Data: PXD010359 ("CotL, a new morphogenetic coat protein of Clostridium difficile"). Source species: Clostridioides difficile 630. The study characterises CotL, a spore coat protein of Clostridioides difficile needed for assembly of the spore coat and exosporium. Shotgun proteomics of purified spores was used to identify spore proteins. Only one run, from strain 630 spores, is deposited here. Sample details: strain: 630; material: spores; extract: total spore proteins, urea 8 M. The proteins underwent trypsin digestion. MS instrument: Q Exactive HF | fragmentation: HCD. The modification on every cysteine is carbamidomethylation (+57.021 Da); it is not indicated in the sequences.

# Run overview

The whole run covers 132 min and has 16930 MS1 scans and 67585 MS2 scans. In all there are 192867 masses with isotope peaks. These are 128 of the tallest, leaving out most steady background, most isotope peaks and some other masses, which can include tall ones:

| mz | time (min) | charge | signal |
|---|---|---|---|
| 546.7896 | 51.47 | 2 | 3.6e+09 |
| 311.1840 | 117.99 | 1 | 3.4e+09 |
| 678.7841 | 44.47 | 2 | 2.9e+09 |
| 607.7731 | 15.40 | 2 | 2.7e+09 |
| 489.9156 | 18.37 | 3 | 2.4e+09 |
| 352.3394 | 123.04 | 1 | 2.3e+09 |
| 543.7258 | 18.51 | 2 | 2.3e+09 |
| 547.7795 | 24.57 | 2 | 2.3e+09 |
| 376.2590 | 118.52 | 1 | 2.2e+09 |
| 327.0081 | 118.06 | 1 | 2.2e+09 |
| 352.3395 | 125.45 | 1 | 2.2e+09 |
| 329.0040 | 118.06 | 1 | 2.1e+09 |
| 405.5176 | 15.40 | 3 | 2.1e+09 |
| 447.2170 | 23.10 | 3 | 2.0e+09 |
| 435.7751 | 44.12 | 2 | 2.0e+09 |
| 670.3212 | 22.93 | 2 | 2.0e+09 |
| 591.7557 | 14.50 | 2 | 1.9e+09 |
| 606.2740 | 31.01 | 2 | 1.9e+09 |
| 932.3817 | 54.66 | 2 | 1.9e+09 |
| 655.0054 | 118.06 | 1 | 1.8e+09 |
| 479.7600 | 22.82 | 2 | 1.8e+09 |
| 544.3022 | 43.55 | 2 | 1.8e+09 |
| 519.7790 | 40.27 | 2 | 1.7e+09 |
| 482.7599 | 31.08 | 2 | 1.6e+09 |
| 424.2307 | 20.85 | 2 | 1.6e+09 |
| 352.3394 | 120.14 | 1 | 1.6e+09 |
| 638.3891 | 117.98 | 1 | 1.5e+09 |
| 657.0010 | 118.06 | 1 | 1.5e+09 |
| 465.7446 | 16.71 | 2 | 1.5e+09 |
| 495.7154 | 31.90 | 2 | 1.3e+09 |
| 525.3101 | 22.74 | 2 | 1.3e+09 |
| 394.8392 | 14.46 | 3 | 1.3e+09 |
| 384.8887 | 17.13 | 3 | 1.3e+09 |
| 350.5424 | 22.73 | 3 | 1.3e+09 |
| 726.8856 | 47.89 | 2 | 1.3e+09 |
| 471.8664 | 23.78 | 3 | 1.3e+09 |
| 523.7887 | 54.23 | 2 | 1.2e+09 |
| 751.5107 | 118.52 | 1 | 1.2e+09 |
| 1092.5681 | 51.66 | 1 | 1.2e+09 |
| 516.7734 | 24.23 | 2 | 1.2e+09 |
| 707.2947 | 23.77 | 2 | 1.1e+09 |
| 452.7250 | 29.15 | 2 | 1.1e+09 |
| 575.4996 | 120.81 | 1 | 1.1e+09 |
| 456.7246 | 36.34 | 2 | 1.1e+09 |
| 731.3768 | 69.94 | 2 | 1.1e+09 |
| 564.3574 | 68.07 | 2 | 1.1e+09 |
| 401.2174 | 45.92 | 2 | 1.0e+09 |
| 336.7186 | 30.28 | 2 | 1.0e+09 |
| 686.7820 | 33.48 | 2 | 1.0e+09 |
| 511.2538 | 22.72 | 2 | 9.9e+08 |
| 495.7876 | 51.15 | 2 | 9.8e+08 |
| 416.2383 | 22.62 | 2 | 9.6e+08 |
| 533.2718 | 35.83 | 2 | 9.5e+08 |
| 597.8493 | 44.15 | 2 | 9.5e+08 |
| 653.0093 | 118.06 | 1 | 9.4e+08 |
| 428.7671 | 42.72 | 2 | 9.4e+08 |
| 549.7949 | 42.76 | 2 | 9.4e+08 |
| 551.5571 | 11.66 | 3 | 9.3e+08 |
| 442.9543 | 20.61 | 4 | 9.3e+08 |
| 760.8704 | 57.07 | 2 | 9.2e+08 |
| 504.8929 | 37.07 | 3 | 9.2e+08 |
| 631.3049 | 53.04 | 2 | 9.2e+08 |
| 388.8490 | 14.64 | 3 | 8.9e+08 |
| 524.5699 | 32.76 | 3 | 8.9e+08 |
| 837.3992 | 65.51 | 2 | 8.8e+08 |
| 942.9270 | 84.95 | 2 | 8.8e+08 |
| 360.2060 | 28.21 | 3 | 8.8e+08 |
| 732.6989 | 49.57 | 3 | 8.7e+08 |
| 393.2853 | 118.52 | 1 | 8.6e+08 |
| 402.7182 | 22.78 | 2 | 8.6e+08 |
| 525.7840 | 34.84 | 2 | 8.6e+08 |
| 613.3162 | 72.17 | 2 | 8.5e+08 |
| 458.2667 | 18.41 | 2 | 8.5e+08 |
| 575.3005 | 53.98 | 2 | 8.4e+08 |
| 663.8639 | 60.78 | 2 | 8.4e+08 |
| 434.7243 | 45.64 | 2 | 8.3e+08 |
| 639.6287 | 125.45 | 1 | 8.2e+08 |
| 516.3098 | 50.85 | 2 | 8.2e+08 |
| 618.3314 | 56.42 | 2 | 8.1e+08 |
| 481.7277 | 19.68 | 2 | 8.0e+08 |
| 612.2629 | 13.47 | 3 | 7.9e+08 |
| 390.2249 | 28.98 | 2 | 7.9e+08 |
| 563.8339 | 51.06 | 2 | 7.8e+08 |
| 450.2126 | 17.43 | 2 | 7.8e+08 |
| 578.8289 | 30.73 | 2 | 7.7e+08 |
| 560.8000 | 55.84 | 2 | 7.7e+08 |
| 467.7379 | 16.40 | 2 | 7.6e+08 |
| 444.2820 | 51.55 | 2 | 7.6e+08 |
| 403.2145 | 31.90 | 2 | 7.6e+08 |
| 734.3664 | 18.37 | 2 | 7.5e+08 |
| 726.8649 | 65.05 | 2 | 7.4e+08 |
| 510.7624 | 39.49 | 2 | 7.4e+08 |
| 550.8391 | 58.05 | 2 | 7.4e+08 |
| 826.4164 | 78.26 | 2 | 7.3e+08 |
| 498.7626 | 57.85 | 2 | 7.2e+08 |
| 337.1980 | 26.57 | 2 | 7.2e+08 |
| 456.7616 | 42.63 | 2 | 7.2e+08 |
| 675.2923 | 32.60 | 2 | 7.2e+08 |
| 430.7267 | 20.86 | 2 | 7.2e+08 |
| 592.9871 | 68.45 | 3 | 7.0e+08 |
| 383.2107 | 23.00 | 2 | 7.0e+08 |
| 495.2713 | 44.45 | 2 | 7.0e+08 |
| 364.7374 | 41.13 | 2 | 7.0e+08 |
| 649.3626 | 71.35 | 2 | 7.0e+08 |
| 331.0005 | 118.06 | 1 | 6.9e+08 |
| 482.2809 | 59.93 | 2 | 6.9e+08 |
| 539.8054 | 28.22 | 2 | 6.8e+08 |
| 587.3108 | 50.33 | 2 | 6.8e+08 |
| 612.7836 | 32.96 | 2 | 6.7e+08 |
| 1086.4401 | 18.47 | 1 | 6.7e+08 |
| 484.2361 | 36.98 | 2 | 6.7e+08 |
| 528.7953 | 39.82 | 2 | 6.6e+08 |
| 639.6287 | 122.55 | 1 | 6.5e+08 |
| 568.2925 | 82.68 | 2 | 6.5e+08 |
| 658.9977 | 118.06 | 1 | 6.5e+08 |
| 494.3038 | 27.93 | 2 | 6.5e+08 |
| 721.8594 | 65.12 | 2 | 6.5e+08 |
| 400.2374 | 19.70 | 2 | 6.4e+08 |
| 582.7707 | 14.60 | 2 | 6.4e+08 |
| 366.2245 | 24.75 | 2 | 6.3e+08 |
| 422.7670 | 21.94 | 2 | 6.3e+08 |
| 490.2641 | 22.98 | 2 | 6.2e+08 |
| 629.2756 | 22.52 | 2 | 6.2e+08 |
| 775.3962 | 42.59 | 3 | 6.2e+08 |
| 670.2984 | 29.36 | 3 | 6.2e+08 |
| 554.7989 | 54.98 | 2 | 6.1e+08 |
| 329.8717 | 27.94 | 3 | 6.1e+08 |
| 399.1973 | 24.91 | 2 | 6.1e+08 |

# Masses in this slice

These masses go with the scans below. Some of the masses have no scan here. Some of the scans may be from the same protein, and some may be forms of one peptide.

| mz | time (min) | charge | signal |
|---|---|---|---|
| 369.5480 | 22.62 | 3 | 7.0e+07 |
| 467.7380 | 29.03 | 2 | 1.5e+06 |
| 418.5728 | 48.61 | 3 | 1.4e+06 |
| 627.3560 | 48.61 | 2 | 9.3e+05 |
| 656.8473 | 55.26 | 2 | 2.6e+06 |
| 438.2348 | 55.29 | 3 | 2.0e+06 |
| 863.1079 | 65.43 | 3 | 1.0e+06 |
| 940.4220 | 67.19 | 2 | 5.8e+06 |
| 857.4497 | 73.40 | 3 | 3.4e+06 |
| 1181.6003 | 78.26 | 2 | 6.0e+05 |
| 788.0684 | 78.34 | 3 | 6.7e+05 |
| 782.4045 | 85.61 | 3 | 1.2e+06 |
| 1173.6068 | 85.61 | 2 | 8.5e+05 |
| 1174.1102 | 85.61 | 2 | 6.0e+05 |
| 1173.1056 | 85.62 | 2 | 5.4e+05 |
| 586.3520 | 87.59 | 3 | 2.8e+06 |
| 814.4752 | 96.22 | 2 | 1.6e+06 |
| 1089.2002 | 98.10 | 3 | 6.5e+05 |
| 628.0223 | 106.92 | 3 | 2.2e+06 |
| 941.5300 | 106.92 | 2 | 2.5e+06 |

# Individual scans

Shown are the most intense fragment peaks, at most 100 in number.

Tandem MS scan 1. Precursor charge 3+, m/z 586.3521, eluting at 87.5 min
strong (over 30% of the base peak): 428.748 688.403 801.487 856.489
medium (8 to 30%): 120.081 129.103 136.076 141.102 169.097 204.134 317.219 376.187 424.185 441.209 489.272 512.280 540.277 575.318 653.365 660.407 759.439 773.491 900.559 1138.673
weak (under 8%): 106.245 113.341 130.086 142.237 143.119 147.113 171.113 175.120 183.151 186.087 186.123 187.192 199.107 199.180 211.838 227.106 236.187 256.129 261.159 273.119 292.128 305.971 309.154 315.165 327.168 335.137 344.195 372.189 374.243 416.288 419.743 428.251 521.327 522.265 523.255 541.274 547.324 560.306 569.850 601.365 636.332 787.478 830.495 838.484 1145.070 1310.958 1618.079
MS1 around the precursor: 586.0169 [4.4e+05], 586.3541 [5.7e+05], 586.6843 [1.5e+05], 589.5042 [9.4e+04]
Annotation: 147.113 = y1, 204.134 = y2, 317.219 = y3, 416.288 = y4, 601.365 = y6, 759.439 = y8, 856.489 = y9, 428.748 = y9(2+), 315.165 = b3, 428.251 = b4, 575.318 = b5, 688.403 = b6, 801.487 = b7, 900.559 = b8, 129.103 = y1-18, 130.086 = y1-17, 186.123 = y2-18, 838.484 = y9-18, 419.743 = y9-18(2+), 547.324 = a5, 660.407 = a6, 773.491 = a7, 141.102 = int. PA-28, 143.119 = int. IG-28, 169.097 = int. PA, 171.113 = int. IG, 186.087 = int. AN, 256.129 = int. PAS, 261.159 = int. LF, 273.119 = int. SAN, 327.168 = int. PASA, 372.189 = int. SANV, 374.243 = int. LFL, 376.187 = int. DLF, 441.209 = int. PASAN, 489.272 = int. DLFL, 540.277 = int. PASANV, 120.081 = imm(F)
Possible peptides:
  KADLFLIVPASANVIGK via the M+1 peak 99%

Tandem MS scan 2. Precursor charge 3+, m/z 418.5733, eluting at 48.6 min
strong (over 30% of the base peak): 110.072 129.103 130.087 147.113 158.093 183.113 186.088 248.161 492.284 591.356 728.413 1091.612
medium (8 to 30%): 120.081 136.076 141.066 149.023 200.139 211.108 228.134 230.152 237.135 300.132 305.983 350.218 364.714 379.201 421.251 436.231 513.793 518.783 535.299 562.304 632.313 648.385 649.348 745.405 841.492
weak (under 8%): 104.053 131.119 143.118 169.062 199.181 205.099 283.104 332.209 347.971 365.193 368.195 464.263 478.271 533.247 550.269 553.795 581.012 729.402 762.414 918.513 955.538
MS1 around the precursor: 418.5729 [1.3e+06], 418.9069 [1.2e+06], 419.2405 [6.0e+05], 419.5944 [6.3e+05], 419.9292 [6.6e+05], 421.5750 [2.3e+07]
Annotation: 147.113 = y1, 248.161 = y2, 379.201 = y3, 492.284 = y4, 591.356 = y5, 728.413 = y6, 364.714 = y6(2+), 841.492 = y7, 421.251 = y7(2+), 955.538 = y8, 478.271 = y8(2+), 513.793 = y9(2+), 228.134 = b2, 762.414 = b7, 129.103 = y1-18, 130.087 = y1-17, 230.152 = y2-18, 562.304 = y10-17(2+), 211.108 = b2-17, 745.405 = b7-17, 200.139 = a2, 158.093 = int. NA-28, 186.088 = int. NA, 237.135 = int. HV, 300.132 = int. NAN, 350.218 = int. IHV, 365.193 = int. NIH, 436.231 = int. ANIH, 464.263 = int. NIHV, 104.053 = imm(M), 110.072 = imm(H)
Possible peptides:
  LNANIHVIMTK 99%

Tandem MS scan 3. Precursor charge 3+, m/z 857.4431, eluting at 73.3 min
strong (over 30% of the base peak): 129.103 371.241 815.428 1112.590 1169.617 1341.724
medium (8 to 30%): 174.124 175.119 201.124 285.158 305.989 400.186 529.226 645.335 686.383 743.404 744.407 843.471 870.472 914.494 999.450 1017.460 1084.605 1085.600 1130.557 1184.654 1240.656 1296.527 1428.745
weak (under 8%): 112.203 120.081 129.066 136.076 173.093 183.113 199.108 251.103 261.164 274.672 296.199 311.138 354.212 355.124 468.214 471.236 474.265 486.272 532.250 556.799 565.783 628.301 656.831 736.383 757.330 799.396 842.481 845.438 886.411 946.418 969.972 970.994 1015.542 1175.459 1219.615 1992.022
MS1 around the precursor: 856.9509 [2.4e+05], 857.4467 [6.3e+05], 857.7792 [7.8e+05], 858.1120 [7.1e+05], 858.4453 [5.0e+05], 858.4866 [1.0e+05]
Annotation: 175.119 = y1, 371.241 = y3, 486.272 = y4, 686.383 = y6, 815.428 = y7, 914.494 = y8, 1015.542 = y9, 1112.590 = y10, 556.799 = y10(2+), 1169.617 = y11, 1240.656 = y12, 799.396 = b7, 1017.460 = b9, 1130.557 = b10, 565.783 = b10(2+), 354.212 = y3-17, 355.124 = b3-18, 468.214 = b4-18, 999.450 = b9-18, 656.831 = b12-18(2+), 129.066 = int. AG, 173.093 = int. TA, 183.113 = int. VT-18, 199.108 = int. PT, 201.124 = int. VT
Possible peptides:
  EQDLKGQSMIVTAGPTVESIDPVR 99%

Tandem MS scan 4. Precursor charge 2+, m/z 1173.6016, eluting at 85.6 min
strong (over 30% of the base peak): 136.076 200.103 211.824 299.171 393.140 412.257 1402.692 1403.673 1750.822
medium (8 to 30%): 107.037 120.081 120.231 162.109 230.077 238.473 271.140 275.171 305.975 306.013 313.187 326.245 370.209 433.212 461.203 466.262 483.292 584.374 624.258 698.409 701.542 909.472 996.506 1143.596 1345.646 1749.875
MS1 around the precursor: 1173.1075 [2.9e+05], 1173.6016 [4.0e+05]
Annotation: 275.171 = y2, 584.374 = y5, 698.409 = y6, 1750.822 = y15, 200.103 = b2, 299.171 = b3, 412.257 = b4, 326.245 = int. VLI, 136.076 = imm(Y)
Possible peptides:
  AQVLIAPAMNTN[+0.9840]MYENPIVQK 35%
  AQVLIAPAMN[+0.9840]TNMYENPIVQK 35%
  AQVLIAPAMNTNMYENPIVQK via the M+1 peak 5%
The 1 Da shift has two readings: isotope or deamidation.

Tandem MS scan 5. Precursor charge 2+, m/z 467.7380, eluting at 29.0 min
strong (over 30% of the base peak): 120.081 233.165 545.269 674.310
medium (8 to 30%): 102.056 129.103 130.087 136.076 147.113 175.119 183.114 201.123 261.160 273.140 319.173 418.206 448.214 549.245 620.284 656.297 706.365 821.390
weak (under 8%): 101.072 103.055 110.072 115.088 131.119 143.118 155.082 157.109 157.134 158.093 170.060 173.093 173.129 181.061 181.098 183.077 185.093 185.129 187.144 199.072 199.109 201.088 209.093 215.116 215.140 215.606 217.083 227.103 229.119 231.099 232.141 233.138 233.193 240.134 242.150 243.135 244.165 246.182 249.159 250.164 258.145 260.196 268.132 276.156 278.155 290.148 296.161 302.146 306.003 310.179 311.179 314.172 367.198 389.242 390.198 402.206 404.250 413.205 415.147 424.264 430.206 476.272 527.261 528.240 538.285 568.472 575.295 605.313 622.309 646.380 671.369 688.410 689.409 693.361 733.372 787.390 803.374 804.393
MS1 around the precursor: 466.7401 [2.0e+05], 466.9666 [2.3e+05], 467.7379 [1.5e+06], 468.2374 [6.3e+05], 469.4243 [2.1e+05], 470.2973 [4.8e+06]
Annotation: 175.119 = y1, 232.141 = y2, 319.173 = y3, 448.214 = y4, 545.269 = y5, 273.140 = y5(2+), 674.310 = y6, 787.390 = y7, 261.160 = b2, 157.109 = y1-18, 158.093 = y1-17, 215.116 = y2-17, 302.146 = y3-17, 430.206 = y4-18, 215.606 = y4-18(2+), 527.261 = y5-18, 528.240 = y5-17, 656.297 = y6-18, 233.165 = a2, 199.072 = int. ES-18, 199.109 = int. EP-28, 209.093 = int. EP-18, 215.140 = int. IE-28, 217.083 = int. ES, 227.103 = int. EP, 243.135 = int. IE, 102.056 = imm(E), 120.081 = imm(F)
Possible peptides:
  FIEPESGR 90%

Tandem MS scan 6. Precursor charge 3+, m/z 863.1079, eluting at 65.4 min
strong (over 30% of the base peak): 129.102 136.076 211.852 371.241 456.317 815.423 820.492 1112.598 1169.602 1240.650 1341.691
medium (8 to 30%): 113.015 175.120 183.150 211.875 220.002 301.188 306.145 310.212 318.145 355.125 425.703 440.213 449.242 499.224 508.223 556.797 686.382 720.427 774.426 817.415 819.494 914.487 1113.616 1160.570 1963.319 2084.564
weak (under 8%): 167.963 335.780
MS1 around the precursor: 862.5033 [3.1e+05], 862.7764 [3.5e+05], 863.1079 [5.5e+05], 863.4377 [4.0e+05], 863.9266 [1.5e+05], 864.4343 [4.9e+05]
Annotation: 175.120 = y1, 371.241 = y3, 686.382 = y6, 815.423 = y7, 914.487 = y8, 1112.598 = y10, 556.797 = y10(2+), 1169.602 = y11, 1240.650 = y12, 1341.691 = y13, 449.242 = y8-17(2+), 355.125 = b3-18, 508.223 = b9-18(2+)
Possible peptides:
  EQDLKGQSM[+15.9949]IVTAGPTVESIDPVR via the M+1 peak 90%

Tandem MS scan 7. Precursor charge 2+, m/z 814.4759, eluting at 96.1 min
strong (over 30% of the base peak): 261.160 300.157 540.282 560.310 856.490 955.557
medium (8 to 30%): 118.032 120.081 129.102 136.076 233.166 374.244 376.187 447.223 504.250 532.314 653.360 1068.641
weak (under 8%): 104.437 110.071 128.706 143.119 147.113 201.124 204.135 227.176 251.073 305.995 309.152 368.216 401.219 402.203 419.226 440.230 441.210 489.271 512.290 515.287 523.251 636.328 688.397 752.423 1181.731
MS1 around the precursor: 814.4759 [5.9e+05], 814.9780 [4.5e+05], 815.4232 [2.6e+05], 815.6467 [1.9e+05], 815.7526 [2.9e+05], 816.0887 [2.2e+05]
Annotation: 147.113 = y1, 204.135 = y2, 688.397 = y7, 856.490 = y9, 955.557 = y10, 1068.641 = y11, 1181.731 = y12, 300.157 = b3, 447.223 = b4, 560.310 = b5, 129.102 = y1-18, 532.314 = a5, 227.176 = int. LI, 233.166 = int. LF-28, 261.160 = int. LF, 374.244 = int. LFL, 376.187 = int. DLF, 441.210 = int. PASAN, 489.271 = int. DLFL, 540.282 = int. PASANV, 120.081 = imm(F)
Possible peptides:
  ADLFLIVPASANVIGK 99%

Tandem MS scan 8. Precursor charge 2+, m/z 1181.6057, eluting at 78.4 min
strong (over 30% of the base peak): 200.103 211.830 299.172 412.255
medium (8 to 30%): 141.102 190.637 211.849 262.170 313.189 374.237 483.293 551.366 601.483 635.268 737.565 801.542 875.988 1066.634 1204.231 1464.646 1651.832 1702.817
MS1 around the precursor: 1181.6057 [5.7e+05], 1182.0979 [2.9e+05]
Annotation: 374.237 = y3, 200.103 = b2, 299.172 = b3, 412.255 = b4
Possible peptides:
  AQVLIAPAMNTNM[+15.9949]YENPIVQK via the M+1 peak 30%
  AQVLIAPAM[+15.9949]NTNMYENPIVQK via the M+1 peak 30%
Positional isomers that this scan does not fully resolve.

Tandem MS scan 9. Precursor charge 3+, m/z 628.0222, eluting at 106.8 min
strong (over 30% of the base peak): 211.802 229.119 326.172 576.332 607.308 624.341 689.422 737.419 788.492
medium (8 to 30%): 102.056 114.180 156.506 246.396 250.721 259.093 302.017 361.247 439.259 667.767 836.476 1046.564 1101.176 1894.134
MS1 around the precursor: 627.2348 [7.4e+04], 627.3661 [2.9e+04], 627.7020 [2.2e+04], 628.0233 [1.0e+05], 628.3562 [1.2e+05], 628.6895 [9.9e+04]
Annotation: 361.247 = y3, 576.332 = y5, 689.422 = y6, 788.492 = y7, 1046.564 = y9, 624.341 = b6, 737.419 = b7, 836.476 = b8, 607.308 = b6-17, 229.119 = int. DI, 259.093 = int. EE, 326.172 = int. PDI, 439.259 = int. PDII, 102.056 = imm(E)
Possible peptides:
  LANPDIIVEEVLTNLTK 90%

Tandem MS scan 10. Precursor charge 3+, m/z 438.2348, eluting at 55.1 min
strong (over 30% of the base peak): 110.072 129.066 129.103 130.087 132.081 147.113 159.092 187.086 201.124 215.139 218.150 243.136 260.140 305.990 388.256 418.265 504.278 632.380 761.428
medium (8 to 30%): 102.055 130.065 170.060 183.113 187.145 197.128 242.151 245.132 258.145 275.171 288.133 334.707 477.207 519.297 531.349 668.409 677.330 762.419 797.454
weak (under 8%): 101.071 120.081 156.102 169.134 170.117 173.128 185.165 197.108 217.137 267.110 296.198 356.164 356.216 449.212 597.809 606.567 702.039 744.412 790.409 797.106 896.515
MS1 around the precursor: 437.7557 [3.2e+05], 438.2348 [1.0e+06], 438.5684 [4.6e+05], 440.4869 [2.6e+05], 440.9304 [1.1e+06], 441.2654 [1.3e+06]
Annotation: 147.113 = y1, 218.150 = y2, 418.265 = y4, 531.349 = y5, 668.409 = y6, 334.707 = y6(2+), 797.454 = y7, 896.515 = y8, 288.133 = b2, 129.103 = y1-18, 130.087 = y1-17, 201.124 = y2-17, 504.278 = y9-18(2+), 597.809 = y10-17(2+), 260.140 = a2, 102.055 = imm(E), 110.072 = imm(H), 159.092 = imm(W)
Possible peptides:
  TWEVEHISLAK 99%

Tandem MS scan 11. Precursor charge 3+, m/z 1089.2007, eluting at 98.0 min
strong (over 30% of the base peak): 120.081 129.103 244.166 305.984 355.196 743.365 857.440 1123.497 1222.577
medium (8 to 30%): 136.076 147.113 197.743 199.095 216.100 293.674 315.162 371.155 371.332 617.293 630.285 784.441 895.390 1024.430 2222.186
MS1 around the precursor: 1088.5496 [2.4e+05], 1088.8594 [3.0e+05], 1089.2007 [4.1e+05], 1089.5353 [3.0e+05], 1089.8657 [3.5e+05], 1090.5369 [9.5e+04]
Annotation: 147.113 = y1, 244.166 = y2, 895.390 = y7, 1024.430 = y8, 1123.497 = y9, 1222.577 = y10, 129.103 = y1-18, 355.196 = y3-18, 371.155 = b4-18, 617.293 = b6-18, 216.100 = int. QS, 120.081 = imm(F), 136.076 = imm(Y)
Possible peptides:
  SATEFVKPLTFQSLSQNYVVEDMFEEPK via the M+2 peak 60%

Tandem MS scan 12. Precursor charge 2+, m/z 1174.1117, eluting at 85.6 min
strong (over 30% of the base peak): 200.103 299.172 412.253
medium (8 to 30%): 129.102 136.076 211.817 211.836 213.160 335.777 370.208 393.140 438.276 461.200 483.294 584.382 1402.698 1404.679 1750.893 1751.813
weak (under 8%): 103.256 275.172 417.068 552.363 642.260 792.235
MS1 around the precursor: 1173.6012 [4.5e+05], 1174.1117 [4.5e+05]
Annotation: 275.172 = y2, 584.382 = y5, 200.103 = b2, 299.172 = b3, 412.253 = b4, 129.102 = y1-18, 213.160 = int. VL, 136.076 = imm(Y)
Possible peptides:
  AQVLIAPAMNTNMYENPIVQK via the M+2 peak 85%

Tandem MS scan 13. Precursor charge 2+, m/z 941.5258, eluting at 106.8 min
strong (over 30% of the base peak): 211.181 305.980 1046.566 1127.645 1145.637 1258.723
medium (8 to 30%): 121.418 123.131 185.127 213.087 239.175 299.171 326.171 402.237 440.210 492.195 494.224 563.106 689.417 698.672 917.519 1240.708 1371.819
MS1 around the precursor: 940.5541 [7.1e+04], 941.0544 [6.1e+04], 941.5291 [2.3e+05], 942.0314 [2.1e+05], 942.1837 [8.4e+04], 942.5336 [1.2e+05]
Annotation: 689.417 = y6, 917.519 = y8, 1046.566 = y9, 1145.637 = y10, 1258.723 = y11, 1371.819 = y12, 185.127 = b2, 299.171 = b3, 1127.645 = y10-18, 1240.708 = y11-18, 494.224 = b5-17, 213.087 = int. PD, 326.171 = int. PDI, 440.210 = int. NPDI
Possible peptides:
  LANPDIIVEEVLTNLTK 99%

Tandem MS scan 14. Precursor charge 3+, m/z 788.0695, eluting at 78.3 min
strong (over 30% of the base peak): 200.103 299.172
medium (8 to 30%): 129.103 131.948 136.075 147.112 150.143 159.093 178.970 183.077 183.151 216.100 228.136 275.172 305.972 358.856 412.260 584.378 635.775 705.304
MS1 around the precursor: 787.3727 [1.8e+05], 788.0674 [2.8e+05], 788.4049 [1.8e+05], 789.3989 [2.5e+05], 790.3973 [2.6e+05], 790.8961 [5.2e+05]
Annotation: 147.112 = y1, 275.172 = y2, 584.378 = y5, 200.103 = b2, 299.172 = b3, 412.260 = b4, 129.103 = y1-18, 183.077 = b2-17, 216.100 = int. NT, 228.136 = int. QV, 136.075 = imm(Y)
Possible peptides:
  AQVLIAPAMNTNM[+15.9949]YENPIVQK via the M+1 peak 60%
  AQVLIAPAM[+15.9949]NTNMYENPIVQK via the M+1 peak 30%
Positional isomers that this scan does not fully resolve.

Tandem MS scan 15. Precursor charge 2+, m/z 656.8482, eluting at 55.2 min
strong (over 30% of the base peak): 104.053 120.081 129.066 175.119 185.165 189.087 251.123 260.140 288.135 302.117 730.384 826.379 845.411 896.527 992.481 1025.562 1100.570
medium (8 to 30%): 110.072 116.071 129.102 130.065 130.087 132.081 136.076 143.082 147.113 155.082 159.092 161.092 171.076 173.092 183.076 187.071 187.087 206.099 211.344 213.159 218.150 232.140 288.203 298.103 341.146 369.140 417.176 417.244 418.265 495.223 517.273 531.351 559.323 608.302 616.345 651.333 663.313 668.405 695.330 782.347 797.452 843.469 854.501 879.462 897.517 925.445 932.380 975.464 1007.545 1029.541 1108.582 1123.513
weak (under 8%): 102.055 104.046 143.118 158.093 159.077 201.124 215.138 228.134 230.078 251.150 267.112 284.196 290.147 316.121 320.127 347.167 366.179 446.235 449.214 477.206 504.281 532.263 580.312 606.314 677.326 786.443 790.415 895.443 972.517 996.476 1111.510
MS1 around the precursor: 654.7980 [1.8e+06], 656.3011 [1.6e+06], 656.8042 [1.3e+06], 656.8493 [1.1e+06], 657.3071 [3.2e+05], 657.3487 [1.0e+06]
Same neutral mass as scan 10, at another charge and at about the same time. The peaks in common include that scan's b2, y1, y2, y4, y5, y6, y7 and y8.
Annotation: 147.113 = y1, 218.150 = y2, 418.265 = y4, 531.351 = y5, 668.405 = y6, 797.452 = y7, 896.527 = y8, 1025.562 = y9, 288.135 = b2, 417.176 = b3, 782.347 = b6, 129.102 = y1-18, 130.087 = y1-17, 201.124 = y2-17, 1007.545 = y9-18, 504.281 = y9-18(2+), 260.140 = a2, 366.179 = int. VEH, 495.223 = int. EVEH, 102.055 = imm(E), 110.072 = imm(H), 159.092 = imm(W)
Possible peptides:
  TWEVEHISLAK 99%
Another precursor seems to contribute: EADAVYMDELR (2+, m/z 656.30): 175.119 = y1, 288.203 = y2, 417.244 = y3, 663.313 = y5, 826.379 = y6, 925.445 = y7, 996.476 = y8, 1111.510 = y9

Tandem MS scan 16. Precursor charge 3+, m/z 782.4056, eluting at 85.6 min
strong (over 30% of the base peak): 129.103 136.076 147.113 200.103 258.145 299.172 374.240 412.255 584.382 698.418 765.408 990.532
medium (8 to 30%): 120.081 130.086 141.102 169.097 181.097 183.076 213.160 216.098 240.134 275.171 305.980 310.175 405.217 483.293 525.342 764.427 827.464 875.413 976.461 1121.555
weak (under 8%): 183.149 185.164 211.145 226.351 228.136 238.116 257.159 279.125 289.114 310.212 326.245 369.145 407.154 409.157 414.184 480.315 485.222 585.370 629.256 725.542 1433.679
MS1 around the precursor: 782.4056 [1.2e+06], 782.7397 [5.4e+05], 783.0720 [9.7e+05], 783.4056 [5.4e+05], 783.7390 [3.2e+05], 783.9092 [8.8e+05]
Annotation: 147.113 = y1, 275.171 = y2, 374.240 = y3, 584.382 = y5, 698.418 = y6, 827.464 = y7, 990.532 = y8, 1121.555 = y9, 875.413 = y15(2+), 200.103 = b2, 299.172 = b3, 412.255 = b4, 525.342 = b5, 129.103 = y1-18, 130.086 = y1-17, 257.159 = y2-18, 258.145 = y2-17, 1433.679 = y12-17, 183.076 = b2-17, 141.102 = int. AP-28, 169.097 = int. AP, 183.149 = int. PI-28, 185.164 = int. VL-28, 211.145 = int. PI, 213.160 = int. VL, 216.098 = int. NT, 228.136 = int. QV, 240.134 = int. APA, 310.212 = int. PIV, 326.245 = int. VLI, 407.154 = int. YEN, 409.157 = int. NMY, 414.184 = int. PAMN, 136.076 = imm(Y)
Possible peptides:
  AQVLIAPAMNTNMYENPIVQK 99%

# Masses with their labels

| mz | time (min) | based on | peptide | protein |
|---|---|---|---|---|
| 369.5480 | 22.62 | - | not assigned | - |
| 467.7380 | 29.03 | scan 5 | FIEPESGR | coaBC |
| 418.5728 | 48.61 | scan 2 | LNANIHVIMTK | coaBC |
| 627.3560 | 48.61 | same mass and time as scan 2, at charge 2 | LNANIHVIMTK | coaBC |
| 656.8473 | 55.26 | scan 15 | TWEVEHISLAK | coaBC |
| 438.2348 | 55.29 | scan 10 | TWEVEHISLAK | coaBC |
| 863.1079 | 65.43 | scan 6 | EQDLKGQSM[+15.9949]IVTAGPTVESIDPVR via the M+1 peak | coaBC |
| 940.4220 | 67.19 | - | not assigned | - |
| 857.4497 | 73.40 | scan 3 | EQDLKGQSMIVTAGPTVESIDPVR | coaBC |
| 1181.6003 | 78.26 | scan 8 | AQVLIAPAMNTNM[+15.9949]YENPIVQK via the M+1 peak (only a guess) | coaBC, if the peptide is right |
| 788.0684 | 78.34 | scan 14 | AQVLIAPAMNTNM[+15.9949]YENPIVQK via the M+1 peak (site uncertain) | coaBC |
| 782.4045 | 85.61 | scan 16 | AQVLIAPAMNTNMYENPIVQK | coaBC |
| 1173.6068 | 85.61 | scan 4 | AQVLIAPAMNTN[+0.9840]MYENPIVQK (only a guess) | coaBC, if the peptide is right |
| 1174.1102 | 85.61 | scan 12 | AQVLIAPAMNTNMYENPIVQK via the M+2 peak | coaBC |
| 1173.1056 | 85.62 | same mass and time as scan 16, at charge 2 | AQVLIAPAMNTNMYENPIVQK | coaBC |
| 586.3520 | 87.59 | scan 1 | KADLFLIVPASANVIGK via the M+1 peak | coaBC |
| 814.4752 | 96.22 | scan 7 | ADLFLIVPASANVIGK | coaBC |
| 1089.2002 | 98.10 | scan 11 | SATEFVKPLTFQSLSQNYVVEDMFEEPK via the M+2 peak (uncertain) | coaBC, if the peptide is right |
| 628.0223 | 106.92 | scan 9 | LANPDIIVEEVLTNLTK | coaBC |
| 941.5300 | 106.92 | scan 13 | LANPDIIVEEVLTNLTK | coaBC |

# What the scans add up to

- Scans 1, 2, 3, 5, 6, 7, 9, 10, 12, 13, 14, 15 and 16: 8 peptides of Coenzyme A biosynthesis bifunctional protein CoaBC (coaBC, Q182S7). These scans cover residues 30-40, 69-96, 115-135, 147-154 and 165-205 of its 399 residues. Scans 4, 8 and 11 may belong here too.